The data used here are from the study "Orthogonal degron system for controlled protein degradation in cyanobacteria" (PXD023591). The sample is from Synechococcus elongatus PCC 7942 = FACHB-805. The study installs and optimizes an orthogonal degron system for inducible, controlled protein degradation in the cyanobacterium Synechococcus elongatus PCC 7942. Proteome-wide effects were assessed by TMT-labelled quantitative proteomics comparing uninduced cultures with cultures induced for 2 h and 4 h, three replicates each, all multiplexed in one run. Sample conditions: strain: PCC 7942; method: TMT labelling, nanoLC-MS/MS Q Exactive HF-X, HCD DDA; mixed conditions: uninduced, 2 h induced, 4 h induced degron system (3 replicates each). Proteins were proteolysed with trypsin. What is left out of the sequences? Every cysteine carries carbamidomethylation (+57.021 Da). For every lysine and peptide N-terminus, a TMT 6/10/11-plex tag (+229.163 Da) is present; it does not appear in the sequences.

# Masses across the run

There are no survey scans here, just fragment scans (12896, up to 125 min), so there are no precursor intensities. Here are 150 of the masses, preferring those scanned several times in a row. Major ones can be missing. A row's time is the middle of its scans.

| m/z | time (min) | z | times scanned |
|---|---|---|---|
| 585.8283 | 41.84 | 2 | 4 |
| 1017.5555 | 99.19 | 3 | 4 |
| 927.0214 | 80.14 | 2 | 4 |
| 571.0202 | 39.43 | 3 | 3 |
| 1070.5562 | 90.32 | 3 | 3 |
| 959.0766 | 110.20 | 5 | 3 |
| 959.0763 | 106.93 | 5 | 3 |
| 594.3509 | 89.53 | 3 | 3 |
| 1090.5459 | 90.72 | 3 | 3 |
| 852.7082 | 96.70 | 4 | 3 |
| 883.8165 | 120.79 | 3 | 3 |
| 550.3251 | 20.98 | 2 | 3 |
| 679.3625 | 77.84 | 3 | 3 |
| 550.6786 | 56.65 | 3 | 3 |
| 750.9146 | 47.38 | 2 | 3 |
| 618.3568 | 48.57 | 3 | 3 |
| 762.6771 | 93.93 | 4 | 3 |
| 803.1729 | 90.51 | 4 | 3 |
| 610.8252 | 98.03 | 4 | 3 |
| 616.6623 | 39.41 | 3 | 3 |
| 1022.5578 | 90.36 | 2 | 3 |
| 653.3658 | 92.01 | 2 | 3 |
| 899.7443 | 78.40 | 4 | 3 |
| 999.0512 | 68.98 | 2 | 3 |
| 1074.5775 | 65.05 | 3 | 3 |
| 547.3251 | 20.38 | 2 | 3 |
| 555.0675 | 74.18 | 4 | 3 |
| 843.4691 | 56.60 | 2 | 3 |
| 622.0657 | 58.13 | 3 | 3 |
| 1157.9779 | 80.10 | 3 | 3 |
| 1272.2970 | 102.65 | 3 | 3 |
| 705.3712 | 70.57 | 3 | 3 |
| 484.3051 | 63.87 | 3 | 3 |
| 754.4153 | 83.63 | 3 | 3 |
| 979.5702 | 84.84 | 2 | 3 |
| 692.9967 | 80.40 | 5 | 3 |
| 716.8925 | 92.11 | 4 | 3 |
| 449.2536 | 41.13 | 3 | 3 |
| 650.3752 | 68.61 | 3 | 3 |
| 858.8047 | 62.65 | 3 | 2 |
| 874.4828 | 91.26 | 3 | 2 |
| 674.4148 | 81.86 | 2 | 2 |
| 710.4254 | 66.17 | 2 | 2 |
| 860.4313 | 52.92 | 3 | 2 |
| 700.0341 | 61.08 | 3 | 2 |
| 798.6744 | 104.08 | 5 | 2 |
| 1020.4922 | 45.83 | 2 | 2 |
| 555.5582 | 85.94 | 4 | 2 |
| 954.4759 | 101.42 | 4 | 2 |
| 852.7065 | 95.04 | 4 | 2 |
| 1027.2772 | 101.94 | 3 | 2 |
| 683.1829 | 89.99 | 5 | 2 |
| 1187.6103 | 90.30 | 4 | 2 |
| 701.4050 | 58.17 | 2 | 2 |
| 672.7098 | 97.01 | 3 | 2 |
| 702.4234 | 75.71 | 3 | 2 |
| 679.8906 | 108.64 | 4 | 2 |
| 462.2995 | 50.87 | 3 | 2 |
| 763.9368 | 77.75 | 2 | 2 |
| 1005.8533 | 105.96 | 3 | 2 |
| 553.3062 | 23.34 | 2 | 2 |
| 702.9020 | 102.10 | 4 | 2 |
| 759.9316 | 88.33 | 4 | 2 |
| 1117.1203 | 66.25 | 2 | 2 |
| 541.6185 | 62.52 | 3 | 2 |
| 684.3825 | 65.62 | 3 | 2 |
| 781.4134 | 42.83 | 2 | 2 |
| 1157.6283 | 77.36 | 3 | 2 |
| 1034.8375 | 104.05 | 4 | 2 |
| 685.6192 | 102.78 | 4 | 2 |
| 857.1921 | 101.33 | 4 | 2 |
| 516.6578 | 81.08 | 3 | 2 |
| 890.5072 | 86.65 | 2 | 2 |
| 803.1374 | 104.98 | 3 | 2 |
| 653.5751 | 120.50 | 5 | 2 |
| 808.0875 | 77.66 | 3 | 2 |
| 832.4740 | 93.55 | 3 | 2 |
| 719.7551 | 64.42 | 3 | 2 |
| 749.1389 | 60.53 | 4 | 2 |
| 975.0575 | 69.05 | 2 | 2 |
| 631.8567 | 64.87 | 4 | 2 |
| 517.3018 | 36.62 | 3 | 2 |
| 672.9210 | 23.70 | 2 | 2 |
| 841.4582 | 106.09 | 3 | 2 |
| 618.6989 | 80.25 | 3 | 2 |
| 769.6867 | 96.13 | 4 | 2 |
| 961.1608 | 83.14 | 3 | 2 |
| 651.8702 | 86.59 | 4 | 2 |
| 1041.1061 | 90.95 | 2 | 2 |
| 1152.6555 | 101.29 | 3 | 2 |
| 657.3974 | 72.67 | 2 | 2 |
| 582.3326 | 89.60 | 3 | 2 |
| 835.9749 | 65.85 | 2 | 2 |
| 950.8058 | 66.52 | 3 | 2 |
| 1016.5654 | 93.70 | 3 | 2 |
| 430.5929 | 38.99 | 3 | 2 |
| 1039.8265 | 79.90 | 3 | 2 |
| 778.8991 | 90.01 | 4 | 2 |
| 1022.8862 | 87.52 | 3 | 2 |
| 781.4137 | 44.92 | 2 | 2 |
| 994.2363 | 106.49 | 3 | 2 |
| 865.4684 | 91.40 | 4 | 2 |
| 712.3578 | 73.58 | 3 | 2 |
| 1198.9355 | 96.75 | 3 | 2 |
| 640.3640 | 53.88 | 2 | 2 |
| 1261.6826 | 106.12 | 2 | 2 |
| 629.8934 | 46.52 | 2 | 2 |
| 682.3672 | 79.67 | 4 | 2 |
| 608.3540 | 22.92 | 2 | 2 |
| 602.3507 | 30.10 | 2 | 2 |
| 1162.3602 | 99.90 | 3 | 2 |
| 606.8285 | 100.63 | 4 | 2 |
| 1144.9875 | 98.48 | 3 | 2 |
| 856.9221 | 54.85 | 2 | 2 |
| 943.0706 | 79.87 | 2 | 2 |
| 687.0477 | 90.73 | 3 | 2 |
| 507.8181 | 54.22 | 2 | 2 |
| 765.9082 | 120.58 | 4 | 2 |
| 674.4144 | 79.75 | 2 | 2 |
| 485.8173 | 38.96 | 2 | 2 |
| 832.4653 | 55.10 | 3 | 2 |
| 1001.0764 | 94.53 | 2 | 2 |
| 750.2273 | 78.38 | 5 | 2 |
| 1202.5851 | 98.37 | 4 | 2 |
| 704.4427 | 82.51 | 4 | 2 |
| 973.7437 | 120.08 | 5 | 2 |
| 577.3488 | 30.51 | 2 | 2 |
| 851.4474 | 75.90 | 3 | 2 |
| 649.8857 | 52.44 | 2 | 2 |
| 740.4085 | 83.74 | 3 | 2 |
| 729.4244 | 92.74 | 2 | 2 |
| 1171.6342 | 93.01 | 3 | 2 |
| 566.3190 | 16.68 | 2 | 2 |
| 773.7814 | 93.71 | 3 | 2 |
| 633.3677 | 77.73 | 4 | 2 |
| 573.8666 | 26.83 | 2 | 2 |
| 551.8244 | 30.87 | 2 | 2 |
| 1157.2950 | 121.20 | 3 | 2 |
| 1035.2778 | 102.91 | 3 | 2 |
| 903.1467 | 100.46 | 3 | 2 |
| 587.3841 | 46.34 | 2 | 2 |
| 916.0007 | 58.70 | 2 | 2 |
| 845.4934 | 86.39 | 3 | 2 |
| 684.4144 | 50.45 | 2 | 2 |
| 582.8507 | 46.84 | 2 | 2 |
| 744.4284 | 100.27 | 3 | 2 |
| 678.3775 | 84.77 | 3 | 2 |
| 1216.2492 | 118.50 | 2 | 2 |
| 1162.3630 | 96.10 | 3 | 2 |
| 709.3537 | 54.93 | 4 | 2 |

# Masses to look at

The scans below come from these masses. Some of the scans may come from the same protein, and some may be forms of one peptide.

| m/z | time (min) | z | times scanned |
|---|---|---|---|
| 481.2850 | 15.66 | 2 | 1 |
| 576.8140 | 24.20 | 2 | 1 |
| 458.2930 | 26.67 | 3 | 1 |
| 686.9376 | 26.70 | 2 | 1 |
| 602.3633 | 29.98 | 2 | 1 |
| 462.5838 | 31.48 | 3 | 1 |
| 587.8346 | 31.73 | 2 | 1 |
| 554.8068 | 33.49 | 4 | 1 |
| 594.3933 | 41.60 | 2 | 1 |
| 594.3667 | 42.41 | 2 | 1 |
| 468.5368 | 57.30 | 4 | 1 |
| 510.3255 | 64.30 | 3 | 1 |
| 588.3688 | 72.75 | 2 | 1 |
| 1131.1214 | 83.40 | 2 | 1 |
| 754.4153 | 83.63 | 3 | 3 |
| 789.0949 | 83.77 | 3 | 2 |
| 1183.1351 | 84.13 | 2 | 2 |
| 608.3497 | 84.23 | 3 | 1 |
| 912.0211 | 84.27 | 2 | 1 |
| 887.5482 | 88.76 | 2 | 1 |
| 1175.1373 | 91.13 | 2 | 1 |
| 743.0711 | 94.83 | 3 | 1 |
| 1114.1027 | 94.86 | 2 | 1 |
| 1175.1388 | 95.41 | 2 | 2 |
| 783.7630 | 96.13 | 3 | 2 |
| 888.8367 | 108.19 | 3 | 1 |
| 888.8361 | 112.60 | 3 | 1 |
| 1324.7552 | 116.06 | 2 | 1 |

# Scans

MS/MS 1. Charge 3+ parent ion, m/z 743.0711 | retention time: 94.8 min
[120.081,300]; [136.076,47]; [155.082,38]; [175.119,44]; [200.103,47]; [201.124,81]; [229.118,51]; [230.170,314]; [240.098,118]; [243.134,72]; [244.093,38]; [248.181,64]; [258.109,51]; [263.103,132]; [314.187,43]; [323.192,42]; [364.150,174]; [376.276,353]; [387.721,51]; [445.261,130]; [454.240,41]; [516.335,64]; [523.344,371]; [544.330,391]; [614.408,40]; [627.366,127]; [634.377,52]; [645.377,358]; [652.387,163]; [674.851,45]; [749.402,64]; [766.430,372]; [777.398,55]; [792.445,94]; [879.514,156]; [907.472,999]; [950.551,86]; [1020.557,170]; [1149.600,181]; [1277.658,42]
Top hit: GGTVTFDLEQAINEFK 0.99
Peak assignments: [(120.08, "imm(F)"), (200.10, "internal-QA"), (201.12, "internal-TV"), (229.12, "internal-DL"), (230.17, "whole tag"), (240.10, "internal-EQ-H2O"), (243.13, "internal-LE"), (244.09, "internal-NE"), (258.11, "internal-EQ"), (263.10, "internal-FD"), (364.15, "internal-TFD"), (376.28, "y1"), (445.26, "b3"), (516.34, "a4"), (523.34, "y2"), (544.33, "b4"), (627.37, "b5-H2O"), (634.38, "y3-H2O"), (645.38, "b5"), (652.39, "y3"), (749.40, "y4-NH3"), (766.43, "y4"), (792.45, "b6"), (879.51, "y5"), (907.47, "b7"), (950.55, "y6"), (1020.56, "b8"), (1149.60, "b9"), (1277.66, "b10")]

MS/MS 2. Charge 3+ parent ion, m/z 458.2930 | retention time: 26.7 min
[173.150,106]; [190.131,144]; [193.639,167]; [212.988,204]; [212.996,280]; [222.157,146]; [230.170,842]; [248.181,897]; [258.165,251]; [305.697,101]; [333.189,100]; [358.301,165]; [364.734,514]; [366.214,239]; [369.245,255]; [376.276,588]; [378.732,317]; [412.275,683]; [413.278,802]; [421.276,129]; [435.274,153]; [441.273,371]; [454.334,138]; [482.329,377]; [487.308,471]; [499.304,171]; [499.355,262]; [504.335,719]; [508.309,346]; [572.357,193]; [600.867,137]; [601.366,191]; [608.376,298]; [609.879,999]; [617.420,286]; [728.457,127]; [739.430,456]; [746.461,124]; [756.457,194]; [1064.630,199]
Top hit: RLQELQK 0.99
Peak assignments: [(193.64, "b1^2"), (230.17, "whole tag"), (305.70, "b3-NH3^2"), (376.28, "y1"), (378.73, "b4^2"), (435.27, "b5^2"), (482.33, "b2-NH3"), (487.31, "y2-NH3"), (499.30, "b6^2"), (499.36, "b2"), (504.34, "y2"), (617.42, "y3"), (728.46, "y4-H2O"), (739.43, "b4-NH3"), (746.46, "y4"), (756.46, "b4")]

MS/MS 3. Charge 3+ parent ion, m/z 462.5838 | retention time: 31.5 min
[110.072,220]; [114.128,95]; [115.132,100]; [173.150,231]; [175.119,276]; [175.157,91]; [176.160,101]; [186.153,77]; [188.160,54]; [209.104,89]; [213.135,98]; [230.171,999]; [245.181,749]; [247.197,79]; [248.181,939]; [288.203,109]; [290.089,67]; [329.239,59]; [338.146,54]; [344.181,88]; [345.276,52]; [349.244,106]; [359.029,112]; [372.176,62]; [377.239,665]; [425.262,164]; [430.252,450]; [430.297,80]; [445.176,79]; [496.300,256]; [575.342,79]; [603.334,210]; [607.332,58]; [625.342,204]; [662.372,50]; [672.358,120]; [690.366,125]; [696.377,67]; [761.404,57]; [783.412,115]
Top hit: FPESAEAHIR 0.99
Peak assignments: [(110.07, "imm(H)"), (175.12, "y1"), (213.14, "y3^2"), (230.17, "whole tag"), (288.20, "y2"), (338.15, "internal-EAH"), (349.24, "a1"), (377.24, "b1"), (425.26, "y3"), (496.30, "y4"), (575.34, "a3"), (603.33, "b3"), (607.33, "y5-H2O"), (625.34, "y5"), (662.37, "a4"), (672.36, "b4-H2O"), (690.37, "b4"), (696.38, "y6"), (761.40, "b5"), (783.41, "y7")]

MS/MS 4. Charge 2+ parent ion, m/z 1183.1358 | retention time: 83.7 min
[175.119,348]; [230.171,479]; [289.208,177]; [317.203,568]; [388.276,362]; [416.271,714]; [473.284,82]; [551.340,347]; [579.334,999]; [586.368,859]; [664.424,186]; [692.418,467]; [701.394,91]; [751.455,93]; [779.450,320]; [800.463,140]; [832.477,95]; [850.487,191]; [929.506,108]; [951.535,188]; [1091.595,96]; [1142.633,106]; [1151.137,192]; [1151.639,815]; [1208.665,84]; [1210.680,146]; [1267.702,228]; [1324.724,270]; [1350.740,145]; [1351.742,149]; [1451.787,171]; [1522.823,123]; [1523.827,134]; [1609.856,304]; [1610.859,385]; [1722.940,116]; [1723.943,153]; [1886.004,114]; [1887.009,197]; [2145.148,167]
Top hit: SVYISATM[+15.9949]GPAIEVDINALR 0.99
Peak assignments: [(175.12, "y1"), (230.17, "whole tag"), (289.21, "a1"), (317.20, "b1"), (388.28, "a2"), (416.27, "b2"), (473.28, "y4"), (551.34, "a3"), (579.33, "b3"), (586.37, "y5"), (664.42, "a4"), (692.42, "b4"), (701.39, "y6"), (751.46, "a5"), (779.45, "b5"), (800.46, "y7"), (832.48, "b6-H2O"), (850.49, "b6"), (929.51, "y8"), (951.54, "b7"), (1091.60, "b9-CH4SO"), (1151.14, "prec-CH4SO^2"), (1210.68, "y11"), (1267.70, "y12"), (1350.74, "y13-CH4SO"), (1351.74, "y13-CH4SO 13C"), (1451.79, "y14-CH4SO"), (1522.82, "y15-CH4SO"), (1523.83, "y15-CH4SO 13C"), (1609.86, "y16-CH4SO"), (1610.86, "y16-CH4SO 13C"), (1722.94, "y17-CH4SO"), (1723.94, "y17-CH4SO 13C"), (1886.00, "y18-CH4SO"), (1887.01, "y18-CH4SO 13C")]

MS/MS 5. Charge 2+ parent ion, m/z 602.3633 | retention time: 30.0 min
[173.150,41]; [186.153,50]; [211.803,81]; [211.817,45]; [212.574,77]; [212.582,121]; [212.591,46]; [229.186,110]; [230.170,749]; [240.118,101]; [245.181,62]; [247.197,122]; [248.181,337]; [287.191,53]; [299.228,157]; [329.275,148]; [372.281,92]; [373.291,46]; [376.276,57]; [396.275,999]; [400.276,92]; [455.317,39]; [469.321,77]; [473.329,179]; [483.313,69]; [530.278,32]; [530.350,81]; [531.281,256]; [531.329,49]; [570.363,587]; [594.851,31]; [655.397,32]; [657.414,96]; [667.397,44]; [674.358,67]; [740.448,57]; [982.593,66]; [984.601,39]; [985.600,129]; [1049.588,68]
Top hit: GLM[+15.9949]PSPK 0.90
Peak assignments: [(230.17, "whole tag"), (287.19, "b1"), (372.28, "a2"), (376.28, "y1"), (400.28, "b2"), (455.32, "y2-H2O"), (473.33, "y2"), (483.31, "b3-CH4SO"), (570.36, "prec-CH4SO^2"), (657.41, "y4"), (667.40, "b5-CH4SO"), (740.45, "y5-CH4SO")]

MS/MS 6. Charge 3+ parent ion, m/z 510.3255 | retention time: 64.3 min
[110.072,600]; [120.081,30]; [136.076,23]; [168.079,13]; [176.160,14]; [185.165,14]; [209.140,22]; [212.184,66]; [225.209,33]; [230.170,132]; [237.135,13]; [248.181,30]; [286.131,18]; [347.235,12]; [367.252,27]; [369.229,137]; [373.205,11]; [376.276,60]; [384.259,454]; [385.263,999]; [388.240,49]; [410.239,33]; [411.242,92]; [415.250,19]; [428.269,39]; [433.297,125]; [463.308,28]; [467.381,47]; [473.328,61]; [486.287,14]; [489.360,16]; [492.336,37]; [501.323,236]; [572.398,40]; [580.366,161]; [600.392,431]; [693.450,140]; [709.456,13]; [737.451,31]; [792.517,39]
Top hit: TGIVHVLFGK 0.99
Peak assignments: [(110.07, "imm(H)"), (120.08, "imm(F)"), (209.14, "internal-VH-CO"), (230.17, "whole tag"), (237.14, "internal-VH"), (369.23, "b5^2"), (376.28, "y1"), (388.24, "b2"), (433.30, "y2"), (473.33, "a3"), (501.32, "b3"), (572.40, "a4"), (580.37, "y3"), (600.39, "b4"), (693.45, "y4"), (709.46, "a5"), (737.45, "b5"), (792.52, "y5")]

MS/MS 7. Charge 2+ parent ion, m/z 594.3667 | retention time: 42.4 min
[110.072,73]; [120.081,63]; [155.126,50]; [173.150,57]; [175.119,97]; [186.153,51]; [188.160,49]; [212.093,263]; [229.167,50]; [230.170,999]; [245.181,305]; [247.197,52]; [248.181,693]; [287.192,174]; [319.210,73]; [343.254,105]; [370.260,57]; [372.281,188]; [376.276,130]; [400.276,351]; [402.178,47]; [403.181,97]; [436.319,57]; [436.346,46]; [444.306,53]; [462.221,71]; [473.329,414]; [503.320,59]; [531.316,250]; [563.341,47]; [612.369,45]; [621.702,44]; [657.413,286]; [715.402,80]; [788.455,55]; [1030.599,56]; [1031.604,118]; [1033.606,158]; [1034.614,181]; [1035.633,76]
Against scan 5, this peptide measures about 15.99 Da lighter. Shared peaks include scan 5's b1, b2, y1, y2 and y4.
Top hit: GLMPSPK 0.99
Peak assignments: [(230.17, "whole tag"), (287.19, "b1"), (372.28, "a2"), (376.28, "y1"), (400.28, "b2"), (473.33, "y2"), (503.32, "a3"), (531.32, "b3"), (657.41, "y4"), (715.40, "b5"), (788.46, "y5")]

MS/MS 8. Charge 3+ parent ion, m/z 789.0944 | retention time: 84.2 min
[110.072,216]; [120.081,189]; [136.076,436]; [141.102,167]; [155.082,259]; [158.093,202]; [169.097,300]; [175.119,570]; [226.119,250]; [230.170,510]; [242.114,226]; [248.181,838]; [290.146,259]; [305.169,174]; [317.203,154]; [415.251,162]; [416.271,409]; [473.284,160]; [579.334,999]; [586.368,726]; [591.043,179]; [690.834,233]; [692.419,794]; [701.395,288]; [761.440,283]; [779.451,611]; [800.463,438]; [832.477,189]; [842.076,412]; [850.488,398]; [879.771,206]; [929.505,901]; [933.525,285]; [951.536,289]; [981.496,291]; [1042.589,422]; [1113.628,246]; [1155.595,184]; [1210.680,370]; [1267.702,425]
Same neutral mass as scan 4, at another charge and at about the same time. The peaks in common include scan 4's y1, y4, y5, y6, y7, y8, y11 and y12.
Top hit: SVYISATM[+15.9949]GPAIEVDINALR 0.99
Peak assignments: [(136.08, "imm(Y)"), (141.10, "internal-PA-CO"), (155.08, "internal-GP"), (158.09, "y1-NH3"), (169.10, "internal-PA"), (175.12, "y1"), (226.12, "internal-GPA"), (230.17, "whole tag"), (317.20, "b1"), (416.27, "b2"), (473.28, "y4"), (579.33, "b3"), (586.37, "y5"), (692.42, "b4"), (701.40, "y6"), (761.44, "b5-H2O"), (779.45, "b5"), (800.46, "y7"), (832.48, "b6-H2O"), (850.49, "b6"), (929.51, "y8"), (933.53, "b7-H2O"), (951.54, "b7"), (1042.59, "y9"), (1113.63, "y10"), (1155.60, "b9"), (1210.68, "y11"), (1267.70, "y12")]

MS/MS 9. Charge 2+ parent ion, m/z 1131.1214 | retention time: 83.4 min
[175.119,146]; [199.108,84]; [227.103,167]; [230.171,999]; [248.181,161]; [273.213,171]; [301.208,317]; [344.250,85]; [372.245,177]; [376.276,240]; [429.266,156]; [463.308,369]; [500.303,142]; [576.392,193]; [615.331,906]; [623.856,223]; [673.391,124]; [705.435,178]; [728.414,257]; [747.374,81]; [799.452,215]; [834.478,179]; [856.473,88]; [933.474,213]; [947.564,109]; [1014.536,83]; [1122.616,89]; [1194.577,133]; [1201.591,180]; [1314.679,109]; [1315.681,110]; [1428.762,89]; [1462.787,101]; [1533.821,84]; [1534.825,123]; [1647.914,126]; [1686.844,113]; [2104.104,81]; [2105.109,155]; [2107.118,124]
Top hit: AAGADIAGSEELIEEISK 0.99
Peak assignments: [(230.17, "whole tag"), (273.21, "a1"), (301.21, "b1"), (344.25, "a2"), (372.25, "b2"), (376.28, "y1"), (429.27, "b3"), (463.31, "y2"), (500.30, "b4"), (576.39, "y3"), (615.33, "b5"), (705.44, "y4"), (728.41, "b6"), (799.45, "b7"), (834.48, "y5"), (856.47, "b8"), (947.56, "y6"), (1201.59, "b11"), (1314.68, "b12"), (1315.68, "b12 13C"), (1462.79, "y11"), (1533.82, "y12"), (1534.83, "y12 13C")]

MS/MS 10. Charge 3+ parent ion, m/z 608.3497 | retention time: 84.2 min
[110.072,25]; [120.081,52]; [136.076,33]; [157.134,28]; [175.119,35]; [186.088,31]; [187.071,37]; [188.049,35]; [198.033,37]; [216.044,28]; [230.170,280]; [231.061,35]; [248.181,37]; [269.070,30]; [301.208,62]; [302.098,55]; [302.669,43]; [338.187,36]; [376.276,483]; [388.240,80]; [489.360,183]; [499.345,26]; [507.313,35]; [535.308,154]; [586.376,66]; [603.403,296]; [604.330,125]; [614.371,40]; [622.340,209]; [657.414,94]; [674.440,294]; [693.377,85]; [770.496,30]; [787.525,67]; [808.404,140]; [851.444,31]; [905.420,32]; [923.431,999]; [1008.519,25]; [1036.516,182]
Top hit: ASFSADDLLANLK 0.99
Peak assignments: [(120.08, "imm(F)"), (186.09, "internal-AN"), (187.07, "internal-AD"), (230.17, "whole tag"), (231.06, "internal-DD"), (301.21, "b1"), (302.10, "internal-ADD"), (376.28, "y1"), (388.24, "b2"), (489.36, "y2"), (507.31, "a3"), (535.31, "b3"), (586.38, "y3-NH3"), (603.40, "y3"), (604.33, "b4-H2O"), (622.34, "b4"), (657.41, "y4-NH3"), (674.44, "y4"), (693.38, "b5"), (770.50, "y5-NH3"), (787.53, "y5"), (808.40, "b6"), (905.42, "b7-H2O"), (923.43, "b7"), (1008.52, "a8"), (1036.52, "b8")]

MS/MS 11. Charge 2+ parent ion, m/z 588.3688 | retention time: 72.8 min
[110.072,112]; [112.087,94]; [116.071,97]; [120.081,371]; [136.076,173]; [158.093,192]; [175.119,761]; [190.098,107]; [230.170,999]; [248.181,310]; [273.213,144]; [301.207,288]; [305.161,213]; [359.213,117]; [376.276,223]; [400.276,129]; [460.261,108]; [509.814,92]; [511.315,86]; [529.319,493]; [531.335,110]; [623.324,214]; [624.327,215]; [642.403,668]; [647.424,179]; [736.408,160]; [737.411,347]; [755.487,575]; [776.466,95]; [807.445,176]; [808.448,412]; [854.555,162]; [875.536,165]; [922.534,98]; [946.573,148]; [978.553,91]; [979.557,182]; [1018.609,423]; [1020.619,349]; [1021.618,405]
Top hit: AVELLVFR 0.99
Peak assignments: [(112.09, "imm(R-NH3)"), (120.08, "imm(F)"), (158.09, "y1-NH3"), (175.12, "y1"), (230.17, "whole tag"), (273.21, "a1"), (301.21, "b1"), (305.16, "y2-NH3"), (400.28, "b2"), (529.32, "b3"), (642.40, "b4"), (647.42, "y5"), (755.49, "b5"), (776.47, "y6"), (854.56, "b6"), (875.54, "y7")]

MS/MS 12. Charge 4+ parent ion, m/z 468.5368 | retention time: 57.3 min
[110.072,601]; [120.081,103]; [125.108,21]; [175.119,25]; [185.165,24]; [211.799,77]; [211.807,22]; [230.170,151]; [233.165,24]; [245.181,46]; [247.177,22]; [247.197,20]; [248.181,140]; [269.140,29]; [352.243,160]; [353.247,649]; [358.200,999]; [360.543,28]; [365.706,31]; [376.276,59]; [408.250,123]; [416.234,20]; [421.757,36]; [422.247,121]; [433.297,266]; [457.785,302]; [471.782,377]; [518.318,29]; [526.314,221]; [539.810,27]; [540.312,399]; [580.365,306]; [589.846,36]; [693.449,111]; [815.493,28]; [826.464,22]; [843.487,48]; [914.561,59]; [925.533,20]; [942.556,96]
Compared with scan 6, the neutral mass is about 342.16 Da heavier. Recurring here: scan 6's y1, y2, y3 and y4. Shifted by that mass, divided by the ion's charge: scan 6's b3 to 843.49 (b6 here), b4 to 942.56 (b7 here), b5^2 to 540.31 (b8^2 here).
Top hit: ADRTGIVHVLFGK 0.99
Peak assignments: [(110.07, "imm(H)"), (120.08, "imm(F)"), (230.17, "whole tag"), (360.54, "b8^3"), (365.71, "b5^2"), (376.28, "y1"), (416.23, "b2"), (422.25, "b6^2"), (433.30, "y2"), (471.78, "b7^2"), (540.31, "b8^2"), (580.37, "y3"), (589.85, "b9^2"), (693.45, "y4"), (815.49, "a6"), (826.46, "b6-NH3"), (843.49, "b6"), (914.56, "a7"), (925.53, "b7-NH3"), (942.56, "b7")]

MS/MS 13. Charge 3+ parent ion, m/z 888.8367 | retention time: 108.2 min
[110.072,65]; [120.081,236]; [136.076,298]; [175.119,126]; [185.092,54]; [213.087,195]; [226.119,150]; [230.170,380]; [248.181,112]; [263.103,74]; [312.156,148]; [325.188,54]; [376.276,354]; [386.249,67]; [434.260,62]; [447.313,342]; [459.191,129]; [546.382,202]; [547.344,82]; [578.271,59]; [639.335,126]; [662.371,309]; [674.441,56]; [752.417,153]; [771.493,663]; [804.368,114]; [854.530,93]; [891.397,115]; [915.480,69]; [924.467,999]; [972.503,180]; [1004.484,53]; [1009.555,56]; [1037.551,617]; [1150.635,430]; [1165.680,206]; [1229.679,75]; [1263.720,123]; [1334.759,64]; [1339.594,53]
Top hit: GFLDFDLLIATPDVM[+15.9949]PQVAK 0.90
Peak assignments: [(120.08, "imm(F)"), (185.09, "internal-PD-CO"), (213.09, "internal-PD"), (226.12, "internal-PQ"), (230.17, "whole tag"), (263.10, "internal-DF"), (312.16, "internal-PDV"), (325.19, "internal-PQV"), (376.28, "y1"), (386.25, "y5^2"), (434.26, "b2"), (447.31, "y2"), (459.19, "internal-PDVM[+15.9949]"), (546.38, "y3"), (547.34, "b3"), (662.37, "b4"), (674.44, "y4"), (771.49, "y5"), (854.53, "y6-CH4SO"), (924.47, "b6"), (1009.56, "a7"), (1037.55, "b7"), (1150.64, "b8"), (1165.68, "y9-CH4SO"), (1229.68, "y9"), (1263.72, "b9"), (1334.76, "b10")]

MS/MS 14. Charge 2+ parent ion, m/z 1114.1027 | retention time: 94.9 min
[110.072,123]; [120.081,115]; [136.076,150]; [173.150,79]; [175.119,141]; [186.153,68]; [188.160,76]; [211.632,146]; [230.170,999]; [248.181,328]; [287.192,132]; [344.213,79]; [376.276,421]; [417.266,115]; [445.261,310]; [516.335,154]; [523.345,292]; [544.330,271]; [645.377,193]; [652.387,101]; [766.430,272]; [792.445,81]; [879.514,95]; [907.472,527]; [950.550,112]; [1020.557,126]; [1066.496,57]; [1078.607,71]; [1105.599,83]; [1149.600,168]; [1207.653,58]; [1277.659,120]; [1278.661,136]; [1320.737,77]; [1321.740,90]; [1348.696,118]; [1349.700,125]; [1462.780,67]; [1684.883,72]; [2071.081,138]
Same neutral mass as scan 1, in a different charge state and at about the same time. Recurring here: scan 1's b9, b10, y1, y2, y3, y4, y5 and y6.
Top hit: GGTVTFDLEQAINEFK 0.99
Peak assignments: [(120.08, "imm(F)"), (230.17, "whole tag"), (287.19, "b1"), (344.21, "b2"), (376.28, "y1"), (417.27, "a3"), (445.26, "b3"), (516.34, "a4"), (523.35, "y2"), (544.33, "b4"), (645.38, "b5"), (652.39, "y3"), (766.43, "y4"), (792.45, "b6"), (879.51, "y5"), (907.47, "b7"), (950.55, "y6"), (1020.56, "b8"), (1078.61, "y7"), (1105.60, "prec-NH3^2"), (1149.60, "b9"), (1207.65, "y8"), (1277.66, "b10"), (1278.66, "b10 13C"), (1320.74, "y9"), (1321.74, "y9 13C"), (1348.70, "b11"), (1349.70, "b11 13C")]

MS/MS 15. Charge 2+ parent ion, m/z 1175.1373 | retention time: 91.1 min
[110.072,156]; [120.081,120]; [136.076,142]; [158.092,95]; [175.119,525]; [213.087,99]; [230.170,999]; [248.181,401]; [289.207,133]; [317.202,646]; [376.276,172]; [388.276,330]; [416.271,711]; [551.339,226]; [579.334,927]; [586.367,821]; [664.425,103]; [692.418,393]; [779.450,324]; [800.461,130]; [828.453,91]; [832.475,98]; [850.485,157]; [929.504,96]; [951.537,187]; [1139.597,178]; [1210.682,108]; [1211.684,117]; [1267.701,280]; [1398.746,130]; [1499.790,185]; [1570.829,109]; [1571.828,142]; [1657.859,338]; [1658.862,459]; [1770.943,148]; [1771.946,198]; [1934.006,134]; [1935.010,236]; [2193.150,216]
Against scan 4, the neutral mass is about 16.00 Da lighter. Shared peaks include scan 4's b6, b7, y1, y5, y7, y8, y11 and y12.
Top hit: SVYISATMGPAIEVDINALR 0.99
Peak assignments: [(136.08, "imm(Y)"), (158.09, "y1-NH3"), (175.12, "y1"), (230.17, "whole tag"), (289.21, "a1"), (317.20, "b1"), (388.28, "a2"), (416.27, "b2"), (551.34, "a3"), (579.33, "b3"), (586.37, "y5"), (664.43, "a4"), (692.42, "b4"), (779.45, "b5"), (800.46, "y7"), (832.48, "b6-H2O"), (850.49, "b6"), (929.50, "y8"), (951.54, "b7"), (1139.60, "b9"), (1210.68, "y11"), (1211.68, "y11 13C"), (1267.70, "y12"), (1398.75, "y13"), (1499.79, "y14"), (1570.83, "y15"), (1571.83, "y15 13C"), (1657.86, "y16"), (1658.86, "y16 13C"), (1770.94, "y17"), (1771.95, "y17 13C"), (1934.01, "y18"), (1935.01, "y18 13C")]

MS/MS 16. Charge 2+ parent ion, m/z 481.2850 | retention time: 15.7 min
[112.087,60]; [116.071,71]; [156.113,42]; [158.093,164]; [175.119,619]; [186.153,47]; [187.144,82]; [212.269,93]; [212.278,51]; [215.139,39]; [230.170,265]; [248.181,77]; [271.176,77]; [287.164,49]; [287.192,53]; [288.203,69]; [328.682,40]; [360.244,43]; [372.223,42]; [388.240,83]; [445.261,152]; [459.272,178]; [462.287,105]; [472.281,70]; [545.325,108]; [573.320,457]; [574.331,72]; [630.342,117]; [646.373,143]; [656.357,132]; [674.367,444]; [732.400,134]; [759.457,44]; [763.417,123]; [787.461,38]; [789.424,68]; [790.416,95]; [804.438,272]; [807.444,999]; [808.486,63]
Top hit: GTGQTIR 0.99
Peak assignments: [(112.09, "imm(R-NH3)"), (158.09, "y1-NH3"), (175.12, "y1"), (187.14, "internal-TI-CO"), (215.14, "internal-TI"), (230.17, "whole tag"), (271.18, "y2-NH3"), (287.19, "b1"), (288.20, "y2"), (360.24, "a2"), (372.22, "y3-NH3"), (388.24, "b2"), (445.26, "b3"), (472.28, "prec-H2O^2"), (545.33, "a4"), (573.32, "b4"), (574.33, "y5"), (646.37, "a5"), (656.36, "b5-H2O"), (674.37, "b5")]

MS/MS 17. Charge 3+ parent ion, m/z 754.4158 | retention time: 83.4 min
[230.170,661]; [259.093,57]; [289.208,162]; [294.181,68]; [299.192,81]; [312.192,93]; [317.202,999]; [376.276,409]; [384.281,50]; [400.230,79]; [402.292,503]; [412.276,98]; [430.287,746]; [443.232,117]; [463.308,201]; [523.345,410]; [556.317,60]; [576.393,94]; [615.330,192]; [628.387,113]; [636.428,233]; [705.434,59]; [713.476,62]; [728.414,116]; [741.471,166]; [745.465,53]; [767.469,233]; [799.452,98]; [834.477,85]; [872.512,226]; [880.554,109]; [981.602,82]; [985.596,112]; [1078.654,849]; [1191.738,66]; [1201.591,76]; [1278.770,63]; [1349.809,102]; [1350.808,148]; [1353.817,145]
Same neutral mass as scan 9, in a different charge state and at about the same time. The peaks in common include scan 9's b6, b7, b11, y1, y2, y3, y4 and y5.
Top hit: AAGADIAGSEELIEEISK 0.99
Peak assignments: [(230.17, "whole tag"), (376.28, "y1"), (463.31, "y2"), (576.39, "y3"), (615.33, "b5"), (705.43, "y4"), (728.41, "b6"), (799.45, "b7"), (834.48, "y5"), (1201.59, "b11")]
Likely also present: SIPTLMIFK (2+), giving b2 430.29, y2 523.35, b4 628.39, y3 636.43, b5 741.47, y4 767.47, b6 872.51, y5 880.55, y6 981.60, b7 985.60, y7 1078.65, y8 1191.74

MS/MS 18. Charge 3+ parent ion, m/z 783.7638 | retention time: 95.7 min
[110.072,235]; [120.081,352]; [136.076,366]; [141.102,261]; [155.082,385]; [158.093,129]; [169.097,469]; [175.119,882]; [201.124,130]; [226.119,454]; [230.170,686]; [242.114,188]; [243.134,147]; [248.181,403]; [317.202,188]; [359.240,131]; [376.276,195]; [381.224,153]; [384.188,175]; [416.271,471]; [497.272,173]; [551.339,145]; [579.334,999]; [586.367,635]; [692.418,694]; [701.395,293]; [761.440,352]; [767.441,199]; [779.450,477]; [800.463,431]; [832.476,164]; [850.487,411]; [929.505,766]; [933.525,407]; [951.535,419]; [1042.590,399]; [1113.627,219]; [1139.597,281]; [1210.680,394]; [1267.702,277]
Same neutral mass as scan 15, in a different charge state, but 5 min later. Shared peaks include scan 15's b7, b9, y1, y5, y7, y8, y11 and y12.
Top hit: SVYISATMGPAIEVDINALR 0.99
Peak assignments: [(136.08, "imm(Y)"), (141.10, "internal-PA-CO"), (155.08, "internal-GP"), (158.09, "y1-NH3"), (169.10, "internal-PA"), (175.12, "y1"), (201.12, "internal-IS"), (226.12, "internal-GPA"), (230.17, "whole tag"), (243.13, "internal-IE"), (317.20, "b1"), (359.24, "y3"), (416.27, "b2"), (551.34, "a3"), (579.33, "b3"), (586.37, "y5"), (692.42, "b4"), (701.40, "y6"), (761.44, "b5-H2O"), (779.45, "b5"), (800.46, "y7"), (832.48, "b6-H2O"), (850.49, "b6"), (929.51, "y8"), (933.53, "b7-H2O"), (951.54, "b7"), (1042.59, "y9"), (1113.63, "y10"), (1139.60, "b9"), (1210.68, "y11"), (1267.70, "y12")]

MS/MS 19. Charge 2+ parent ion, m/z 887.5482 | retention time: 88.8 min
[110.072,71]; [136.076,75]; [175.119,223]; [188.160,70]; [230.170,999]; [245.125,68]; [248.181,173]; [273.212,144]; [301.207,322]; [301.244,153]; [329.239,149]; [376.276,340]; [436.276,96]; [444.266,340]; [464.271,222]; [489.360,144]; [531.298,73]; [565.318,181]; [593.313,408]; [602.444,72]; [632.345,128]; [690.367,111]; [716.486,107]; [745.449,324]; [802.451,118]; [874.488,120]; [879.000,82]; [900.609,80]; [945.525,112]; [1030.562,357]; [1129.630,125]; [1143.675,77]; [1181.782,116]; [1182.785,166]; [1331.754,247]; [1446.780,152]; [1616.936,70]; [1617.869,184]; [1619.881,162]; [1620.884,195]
Top hit: AYEPLAALNLLK 0.99
Peak assignments: [(136.08, "imm(Y)"), (230.17, "whole tag"), (273.21, "a1"), (301.21, "b1"), (376.28, "y1"), (436.28, "a2"), (464.27, "b2"), (489.36, "y2"), (565.32, "a3"), (593.31, "b3"), (602.44, "y3"), (690.37, "b4"), (716.49, "y4"), (874.49, "b6"), (900.61, "y6"), (945.53, "b7"), (1181.78, "y9"), (1182.79, "y9 13C")]
Likely also present: VDSTLGLDVIGTLSR (2+), giving y1 175.12, b2 444.27, b3 531.30, b4 632.35, b6 802.45, b8 1030.56, b9 1129.63, y11 1143.68, y13 1331.75, y14 1446.78

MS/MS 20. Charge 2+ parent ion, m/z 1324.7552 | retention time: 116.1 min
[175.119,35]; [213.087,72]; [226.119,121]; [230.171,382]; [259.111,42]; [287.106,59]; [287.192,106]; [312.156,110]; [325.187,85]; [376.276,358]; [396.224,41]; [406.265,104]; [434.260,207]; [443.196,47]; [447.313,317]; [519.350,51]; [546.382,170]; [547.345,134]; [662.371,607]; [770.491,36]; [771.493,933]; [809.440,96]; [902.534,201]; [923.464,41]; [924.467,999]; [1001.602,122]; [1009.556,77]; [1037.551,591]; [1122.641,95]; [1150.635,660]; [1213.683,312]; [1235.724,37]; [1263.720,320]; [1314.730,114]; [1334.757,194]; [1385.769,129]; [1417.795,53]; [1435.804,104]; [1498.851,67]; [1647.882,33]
Relative to scan 13, this peptide measures about 15.99 Da lighter. Shared peaks include that scan's b7, b8, b9, b10, y1, y2, y3 and y5. Moved by the same mass: scan 13's y9 to 1213.68.
Top hit: GFLDFDLLIATPDVMPQVAK 0.90
Peak assignments: [(213.09, "internal-PD"), (226.12, "internal-PQ"), (230.17, "whole tag"), (287.19, "b1"), (312.16, "internal-PDV"), (325.19, "internal-PQV"), (376.28, "y1"), (396.22, "internal-PQVA"), (406.27, "a2"), (434.26, "b2"), (443.20, "internal-PDVM"), (447.31, "y2"), (519.35, "a3"), (546.38, "y3"), (547.35, "b3"), (662.37, "b4"), (771.49, "y5"), (809.44, "b5"), (902.53, "y6"), (924.47, "b6"), (1001.60, "y7"), (1009.56, "a7"), (1037.55, "b7"), (1122.64, "a8"), (1150.64, "b8"), (1213.68, "y9"), (1235.72, "a9"), (1263.72, "b9"), (1314.73, "y10"), (1334.76, "b10"), (1385.77, "y11"), (1417.80, "b11-H2O"), (1435.80, "b11"), (1498.85, "y12"), (1647.88, "b13")]

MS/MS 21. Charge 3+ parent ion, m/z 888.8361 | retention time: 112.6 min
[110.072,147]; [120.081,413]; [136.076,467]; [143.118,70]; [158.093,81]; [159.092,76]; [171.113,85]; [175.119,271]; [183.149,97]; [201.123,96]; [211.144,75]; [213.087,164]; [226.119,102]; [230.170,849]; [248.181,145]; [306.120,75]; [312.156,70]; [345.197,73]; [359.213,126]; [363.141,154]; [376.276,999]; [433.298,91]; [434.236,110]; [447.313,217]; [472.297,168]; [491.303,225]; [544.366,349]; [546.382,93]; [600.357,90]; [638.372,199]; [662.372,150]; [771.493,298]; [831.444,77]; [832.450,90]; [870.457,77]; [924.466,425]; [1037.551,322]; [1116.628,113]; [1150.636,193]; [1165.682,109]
Same precursor as scan 13, but 4 min later. The peaks in common include that scan's b4, b6, b7, b8, y1, y2, y3 and y5.
Top hit: GFLDFDLLIATPDVM[+15.9949]PQVAK 0.90
Peak assignments: [(120.08, "imm(F)"), (230.17, "whole tag"), (312.16, "internal-PDV"), (376.28, "y1"), (447.31, "y2"), (546.38, "y3"), (662.37, "b4"), (771.49, "y5"), (924.47, "b6"), (1037.55, "b7"), (1150.64, "b8"), (1165.68, "y9-CH4SO")]

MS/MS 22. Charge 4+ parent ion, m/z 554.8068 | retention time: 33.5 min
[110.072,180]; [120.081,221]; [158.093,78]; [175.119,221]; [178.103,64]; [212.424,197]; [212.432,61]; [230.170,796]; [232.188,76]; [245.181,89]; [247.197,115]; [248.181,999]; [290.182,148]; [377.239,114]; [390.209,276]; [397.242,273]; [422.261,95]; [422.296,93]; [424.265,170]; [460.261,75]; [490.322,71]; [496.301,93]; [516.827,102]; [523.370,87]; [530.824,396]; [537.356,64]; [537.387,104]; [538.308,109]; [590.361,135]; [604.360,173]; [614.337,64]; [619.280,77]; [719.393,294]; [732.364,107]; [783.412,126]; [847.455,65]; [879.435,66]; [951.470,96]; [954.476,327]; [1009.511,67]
Against scan 3, the neutral mass is about 830.47 Da heavier. Recurring here: scan 3's y1, y4 and y7.
Top hit: ETATAKFPESAEAHIR 0.90
Peak assignments: [(110.07, "imm(H)"), (120.08, "imm(F)"), (158.09, "y1-NH3"), (175.12, "y1"), (230.17, "whole tag"), (460.26, "b2"), (496.30, "y4"), (530.82, "b6^2"), (604.36, "b7^2"), (614.34, "b4-H2O"), (783.41, "y7"), (1009.51, "y9")]

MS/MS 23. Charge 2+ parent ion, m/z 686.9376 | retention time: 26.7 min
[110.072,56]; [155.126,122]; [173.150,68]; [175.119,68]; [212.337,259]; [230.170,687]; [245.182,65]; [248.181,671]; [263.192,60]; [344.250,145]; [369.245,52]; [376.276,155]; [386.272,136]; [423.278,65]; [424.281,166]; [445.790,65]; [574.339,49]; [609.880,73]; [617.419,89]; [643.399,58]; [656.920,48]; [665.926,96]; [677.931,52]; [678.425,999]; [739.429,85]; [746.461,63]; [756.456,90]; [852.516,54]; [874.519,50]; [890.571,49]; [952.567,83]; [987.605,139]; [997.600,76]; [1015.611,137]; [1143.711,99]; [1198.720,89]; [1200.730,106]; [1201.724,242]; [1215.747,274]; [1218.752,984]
The same neutral mass as scan 2, in a different charge state and at about the same time. Recurring here: scan 2's b4, y1, y3 and y4.
Top hit: RLQELQK 0.99
Peak assignments: [(230.17, "whole tag"), (376.28, "y1"), (386.27, "b1"), (617.42, "y3"), (677.93, "prec-H2O^2"), (678.43, "prec-NH3^2"), (739.43, "b4-NH3"), (746.46, "y4"), (756.46, "b4"), (852.52, "b5-NH3"), (874.52, "y5"), (987.61, "y6"), (997.60, "b6")]

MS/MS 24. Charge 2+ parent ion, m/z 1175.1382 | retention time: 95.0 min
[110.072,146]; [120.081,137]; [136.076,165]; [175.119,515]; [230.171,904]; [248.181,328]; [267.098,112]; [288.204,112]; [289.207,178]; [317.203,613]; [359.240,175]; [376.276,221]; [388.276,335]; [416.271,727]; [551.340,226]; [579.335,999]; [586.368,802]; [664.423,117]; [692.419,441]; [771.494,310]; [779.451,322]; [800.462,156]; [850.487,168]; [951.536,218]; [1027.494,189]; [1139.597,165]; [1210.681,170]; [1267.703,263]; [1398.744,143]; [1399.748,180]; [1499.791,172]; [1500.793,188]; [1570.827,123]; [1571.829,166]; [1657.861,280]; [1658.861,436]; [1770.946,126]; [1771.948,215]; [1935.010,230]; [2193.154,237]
Same precursor as scan 15, but 4 min later. Recurring here: that scan's y7, y11, y12, y13, y14, y15, y16 and y17.
Top hit: SVYISATMGPAIEVDINALR 0.99
Peak assignments: [(136.08, "imm(Y)"), (175.12, "y1"), (230.17, "whole tag"), (288.20, "y2"), (289.21, "a1"), (317.20, "b1"), (359.24, "y3"), (388.28, "a2"), (416.27, "b2"), (551.34, "a3"), (579.34, "b3"), (586.37, "y5"), (664.42, "a4"), (692.42, "b4"), (779.45, "b5"), (800.46, "y7"), (850.49, "b6"), (951.54, "b7"), (1139.60, "b9"), (1210.68, "y11"), (1267.70, "y12"), (1398.74, "y13"), (1399.75, "y13 13C"), (1499.79, "y14"), (1500.79, "y14 13C"), (1570.83, "y15"), (1571.83, "y15 13C"), (1657.86, "y16"), (1658.86, "y16 13C"), (1770.95, "y17"), (1771.95, "y17 13C")]

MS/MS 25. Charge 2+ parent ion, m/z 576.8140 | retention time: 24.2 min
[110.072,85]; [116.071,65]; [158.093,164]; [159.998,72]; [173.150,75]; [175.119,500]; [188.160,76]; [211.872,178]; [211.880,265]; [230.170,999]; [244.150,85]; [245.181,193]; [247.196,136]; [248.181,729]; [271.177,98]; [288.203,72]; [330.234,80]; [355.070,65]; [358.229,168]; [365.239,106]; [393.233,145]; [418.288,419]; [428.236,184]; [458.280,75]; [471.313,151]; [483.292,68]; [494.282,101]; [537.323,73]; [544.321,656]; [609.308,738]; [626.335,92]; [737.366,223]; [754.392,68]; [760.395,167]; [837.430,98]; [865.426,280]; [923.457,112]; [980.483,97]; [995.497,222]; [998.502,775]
Top hit: YTDQQLR 0.99
Peak assignments: [(158.09, "y1-NH3"), (175.12, "y1"), (230.17, "whole tag"), (271.18, "y2-NH3"), (288.20, "y2"), (365.24, "a1"), (393.23, "b1"), (494.28, "b2"), (544.32, "y4"), (609.31, "b3"), (737.37, "b4"), (760.40, "y6"), (837.43, "a5"), (865.43, "b5")]

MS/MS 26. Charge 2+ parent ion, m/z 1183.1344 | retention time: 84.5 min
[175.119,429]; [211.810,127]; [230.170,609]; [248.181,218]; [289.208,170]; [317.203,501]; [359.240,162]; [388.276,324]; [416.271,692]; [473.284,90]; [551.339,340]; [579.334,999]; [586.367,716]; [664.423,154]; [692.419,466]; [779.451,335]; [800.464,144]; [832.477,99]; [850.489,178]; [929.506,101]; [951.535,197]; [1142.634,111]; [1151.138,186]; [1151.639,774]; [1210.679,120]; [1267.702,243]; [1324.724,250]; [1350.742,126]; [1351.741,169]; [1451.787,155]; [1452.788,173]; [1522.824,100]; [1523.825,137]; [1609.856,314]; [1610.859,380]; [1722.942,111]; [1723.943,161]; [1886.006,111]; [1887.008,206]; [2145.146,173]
Same precursor as scan 4. The peaks in common include scan 4's b7, y1, y4, y5, y7, y8, y11 and y12.
Top hit: SVYISATM[+15.9949]GPAIEVDINALR 0.99
Peak assignments: [(175.12, "y1"), (230.17, "whole tag"), (289.21, "a1"), (317.20, "b1"), (359.24, "y3"), (388.28, "a2"), (416.27, "b2"), (473.28, "y4"), (551.34, "a3"), (579.33, "b3"), (586.37, "y5"), (664.42, "a4"), (692.42, "b4"), (779.45, "b5"), (800.46, "y7"), (832.48, "b6-H2O"), (850.49, "b6"), (929.51, "y8"), (951.54, "b7"), (1151.14, "prec-CH4SO^2"), (1210.68, "y11"), (1267.70, "y12"), (1350.74, "y13-CH4SO"), (1351.74, "y13-CH4SO 13C"), (1451.79, "y14-CH4SO"), (1452.79, "y14-CH4SO 13C"), (1522.82, "y15-CH4SO"), (1523.83, "y15-CH4SO 13C"), (1609.86, "y16-CH4SO"), (1610.86, "y16-CH4SO 13C"), (1722.94, "y17-CH4SO"), (1723.94, "y17-CH4SO 13C"), (1886.01, "y18-CH4SO"), (1887.01, "y18-CH4SO 13C")]

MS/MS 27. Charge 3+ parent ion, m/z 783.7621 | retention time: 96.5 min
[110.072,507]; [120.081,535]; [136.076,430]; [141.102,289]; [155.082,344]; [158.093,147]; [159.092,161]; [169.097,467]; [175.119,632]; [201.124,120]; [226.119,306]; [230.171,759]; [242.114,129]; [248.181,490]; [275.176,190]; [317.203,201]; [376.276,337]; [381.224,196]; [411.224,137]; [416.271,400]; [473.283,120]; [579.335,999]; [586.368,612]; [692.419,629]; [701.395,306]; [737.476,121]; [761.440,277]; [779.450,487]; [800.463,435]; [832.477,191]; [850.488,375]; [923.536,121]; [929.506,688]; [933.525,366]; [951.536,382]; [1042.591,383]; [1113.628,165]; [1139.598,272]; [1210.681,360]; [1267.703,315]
The same neutral mass as scan 24, in a different charge state, but 2 min later. Shared peaks include that scan's b6, b7, b9, y1, y5, y7, y11 and y12.
Top hit: SVYISATMGPAIEVDINALR 0.99
Peak assignments: [(136.08, "imm(Y)"), (141.10, "internal-PA-CO"), (155.08, "internal-GP"), (158.09, "y1-NH3"), (169.10, "internal-PA"), (175.12, "y1"), (201.12, "internal-IS"), (226.12, "internal-GPA"), (230.17, "whole tag"), (317.20, "b1"), (411.22, "internal-PAIE"), (416.27, "b2"), (473.28, "y4"), (579.34, "b3"), (586.37, "y5"), (692.42, "b4"), (701.40, "y6"), (761.44, "b5-H2O"), (779.45, "b5"), (800.46, "y7"), (832.48, "b6-H2O"), (850.49, "b6"), (923.54, "a7"), (929.51, "y8"), (933.53, "b7-H2O"), (951.54, "b7"), (1042.59, "y9"), (1113.63, "y10"), (1139.60, "b9"), (1210.68, "y11"), (1267.70, "y12")]

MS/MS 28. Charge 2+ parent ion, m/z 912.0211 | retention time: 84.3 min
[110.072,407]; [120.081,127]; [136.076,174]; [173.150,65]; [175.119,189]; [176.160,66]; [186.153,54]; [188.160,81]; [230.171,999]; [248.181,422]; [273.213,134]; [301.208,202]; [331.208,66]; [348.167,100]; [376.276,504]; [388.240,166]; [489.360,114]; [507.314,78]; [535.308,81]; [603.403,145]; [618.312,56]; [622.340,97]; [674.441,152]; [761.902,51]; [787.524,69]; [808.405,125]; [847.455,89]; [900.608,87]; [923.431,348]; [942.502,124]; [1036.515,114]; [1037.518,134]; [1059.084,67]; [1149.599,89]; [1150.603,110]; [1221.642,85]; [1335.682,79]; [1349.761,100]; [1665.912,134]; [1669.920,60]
The same neutral mass as scan 10, in a different charge state and at about the same time. Shared peaks include that scan's b6, b7, b8, y1, y2, y3, y4 and y5.
Top hit: ASFSADDLLANLK 0.99
Peak assignments: [(120.08, "imm(F)"), (230.17, "whole tag"), (273.21, "a1"), (301.21, "b1"), (376.28, "y1"), (388.24, "b2"), (489.36, "y2"), (507.31, "a3"), (535.31, "b3"), (603.40, "y3"), (622.34, "b4"), (674.44, "y4"), (787.52, "y5"), (808.41, "b6"), (900.61, "y6"), (923.43, "b7"), (1036.52, "b8"), (1037.52, "b8 13C"), (1149.60, "b9"), (1150.60, "b9 13C")]

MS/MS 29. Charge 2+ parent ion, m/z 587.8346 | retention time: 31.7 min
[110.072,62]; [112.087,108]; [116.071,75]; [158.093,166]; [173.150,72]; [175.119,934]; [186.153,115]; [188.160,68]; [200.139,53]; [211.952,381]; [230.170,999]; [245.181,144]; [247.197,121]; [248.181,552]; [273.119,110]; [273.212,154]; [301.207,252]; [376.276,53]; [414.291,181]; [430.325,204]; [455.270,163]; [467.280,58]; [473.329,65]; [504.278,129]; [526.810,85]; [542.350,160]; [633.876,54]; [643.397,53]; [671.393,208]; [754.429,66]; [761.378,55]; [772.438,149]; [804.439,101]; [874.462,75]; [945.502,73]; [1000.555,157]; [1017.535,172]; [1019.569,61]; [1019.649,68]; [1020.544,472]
Top hit: ALQETIDR 0.99
Peak assignments: [(112.09, "imm(R-NH3)"), (158.09, "y1-NH3"), (175.12, "y1"), (230.17, "whole tag"), (273.12, "y2-NH3"), (273.21, "a1"), (301.21, "b1"), (414.29, "b2"), (504.28, "y4"), (542.35, "b3"), (643.40, "a4"), (671.39, "b4"), (754.43, "b5-H2O"), (761.38, "y6"), (772.44, "b5"), (874.46, "y7"), (1000.56, "b7")]

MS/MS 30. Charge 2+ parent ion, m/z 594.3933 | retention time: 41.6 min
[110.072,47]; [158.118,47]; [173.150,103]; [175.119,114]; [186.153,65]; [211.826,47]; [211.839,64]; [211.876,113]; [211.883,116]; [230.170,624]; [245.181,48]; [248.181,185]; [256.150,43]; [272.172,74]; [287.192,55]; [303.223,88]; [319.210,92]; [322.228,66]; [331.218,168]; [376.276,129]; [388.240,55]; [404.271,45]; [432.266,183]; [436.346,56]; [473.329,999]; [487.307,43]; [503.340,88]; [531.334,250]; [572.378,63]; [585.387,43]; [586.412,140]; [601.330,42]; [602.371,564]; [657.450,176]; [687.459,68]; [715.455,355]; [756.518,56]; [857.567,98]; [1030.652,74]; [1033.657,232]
Top hit: TTVALPK 0.99
Peak assignments: [(230.17, "whole tag"), (303.22, "a1"), (331.22, "b1"), (376.28, "y1"), (404.27, "a2"), (432.27, "b2"), (473.33, "y2"), (503.34, "a3"), (531.33, "b3"), (585.39, "prec-H2O^2"), (586.41, "y3"), (602.37, "b4"), (657.45, "y4"), (687.46, "a5"), (715.46, "b5"), (756.52, "y5"), (857.57, "y6")]

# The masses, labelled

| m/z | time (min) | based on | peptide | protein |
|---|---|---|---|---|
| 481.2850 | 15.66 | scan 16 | GTGQTIR | rplA |
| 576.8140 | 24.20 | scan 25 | YTDQQLR | rplA |
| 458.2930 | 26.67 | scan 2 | RLQELQK | rplA |
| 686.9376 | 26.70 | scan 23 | RLQELQK | rplA |
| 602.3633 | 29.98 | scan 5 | GLM[+15.9949]PSPK | rplA |
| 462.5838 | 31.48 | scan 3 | FPESAEAHIR | rplA |
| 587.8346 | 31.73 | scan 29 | ALQETIDR | rplA |
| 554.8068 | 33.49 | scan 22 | ETATAKFPESAEAHIR | rplA |
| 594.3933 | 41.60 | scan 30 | TTVALPK | rplA |
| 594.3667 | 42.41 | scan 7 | GLMPSPK | rplA |
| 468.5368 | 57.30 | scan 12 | ADRTGIVHVLFGK | rplA |
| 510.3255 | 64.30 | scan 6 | TGIVHVLFGK | rplA |
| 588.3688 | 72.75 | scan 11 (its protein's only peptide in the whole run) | AVELLVFR | DUF7734 domain-containing protein (Q31RC4) (rests on one peptide) |
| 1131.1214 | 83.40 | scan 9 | AAGADIAGSEELIEEISK | rplA |
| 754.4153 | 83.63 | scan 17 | AAGADIAGSEELIEEISK | rplA |
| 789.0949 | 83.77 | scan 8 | SVYISATM[+15.9949]GPAIEVDINALR | rplA |
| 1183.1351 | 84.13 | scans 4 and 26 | SVYISATM[+15.9949]GPAIEVDINALR | rplA |
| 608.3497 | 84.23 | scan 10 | ASFSADDLLANLK | rplA |
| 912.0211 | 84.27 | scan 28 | ASFSADDLLANLK | rplA |
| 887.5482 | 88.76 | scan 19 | AYEPLAALNLLK | rplA |
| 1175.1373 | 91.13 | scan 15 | SVYISATMGPAIEVDINALR | rplA |
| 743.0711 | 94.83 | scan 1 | GGTVTFDLEQAINEFK | rplA |
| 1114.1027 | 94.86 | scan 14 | GGTVTFDLEQAINEFK | rplA |
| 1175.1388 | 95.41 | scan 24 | SVYISATMGPAIEVDINALR | rplA |
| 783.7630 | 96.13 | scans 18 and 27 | SVYISATMGPAIEVDINALR | rplA |
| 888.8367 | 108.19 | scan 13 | GFLDFDLLIATPDVM[+15.9949]PQVAK | rplA |
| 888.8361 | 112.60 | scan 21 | GFLDFDLLIATPDVM[+15.9949]PQVAK | rplA |
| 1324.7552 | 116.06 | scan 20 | GFLDFDLLIATPDVMPQVAK | rplA |

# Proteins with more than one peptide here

- Scans 1, 2, 3, 4, 5, 6, 7, 8, 9, 10, 12, 13, 14, 15, 16, 17, 18, 19, 20, 21, 22, 23, 24, 25, 26, 27, 28, 29 and 30: 16 peptides of Large ribosomal subunit protein uL1 (rplA, Q31QK4). These scans cover residues 8-14, 20-47, 54-74, 89-126, 135-157, 165-198 and 211-230 of its 237 residues.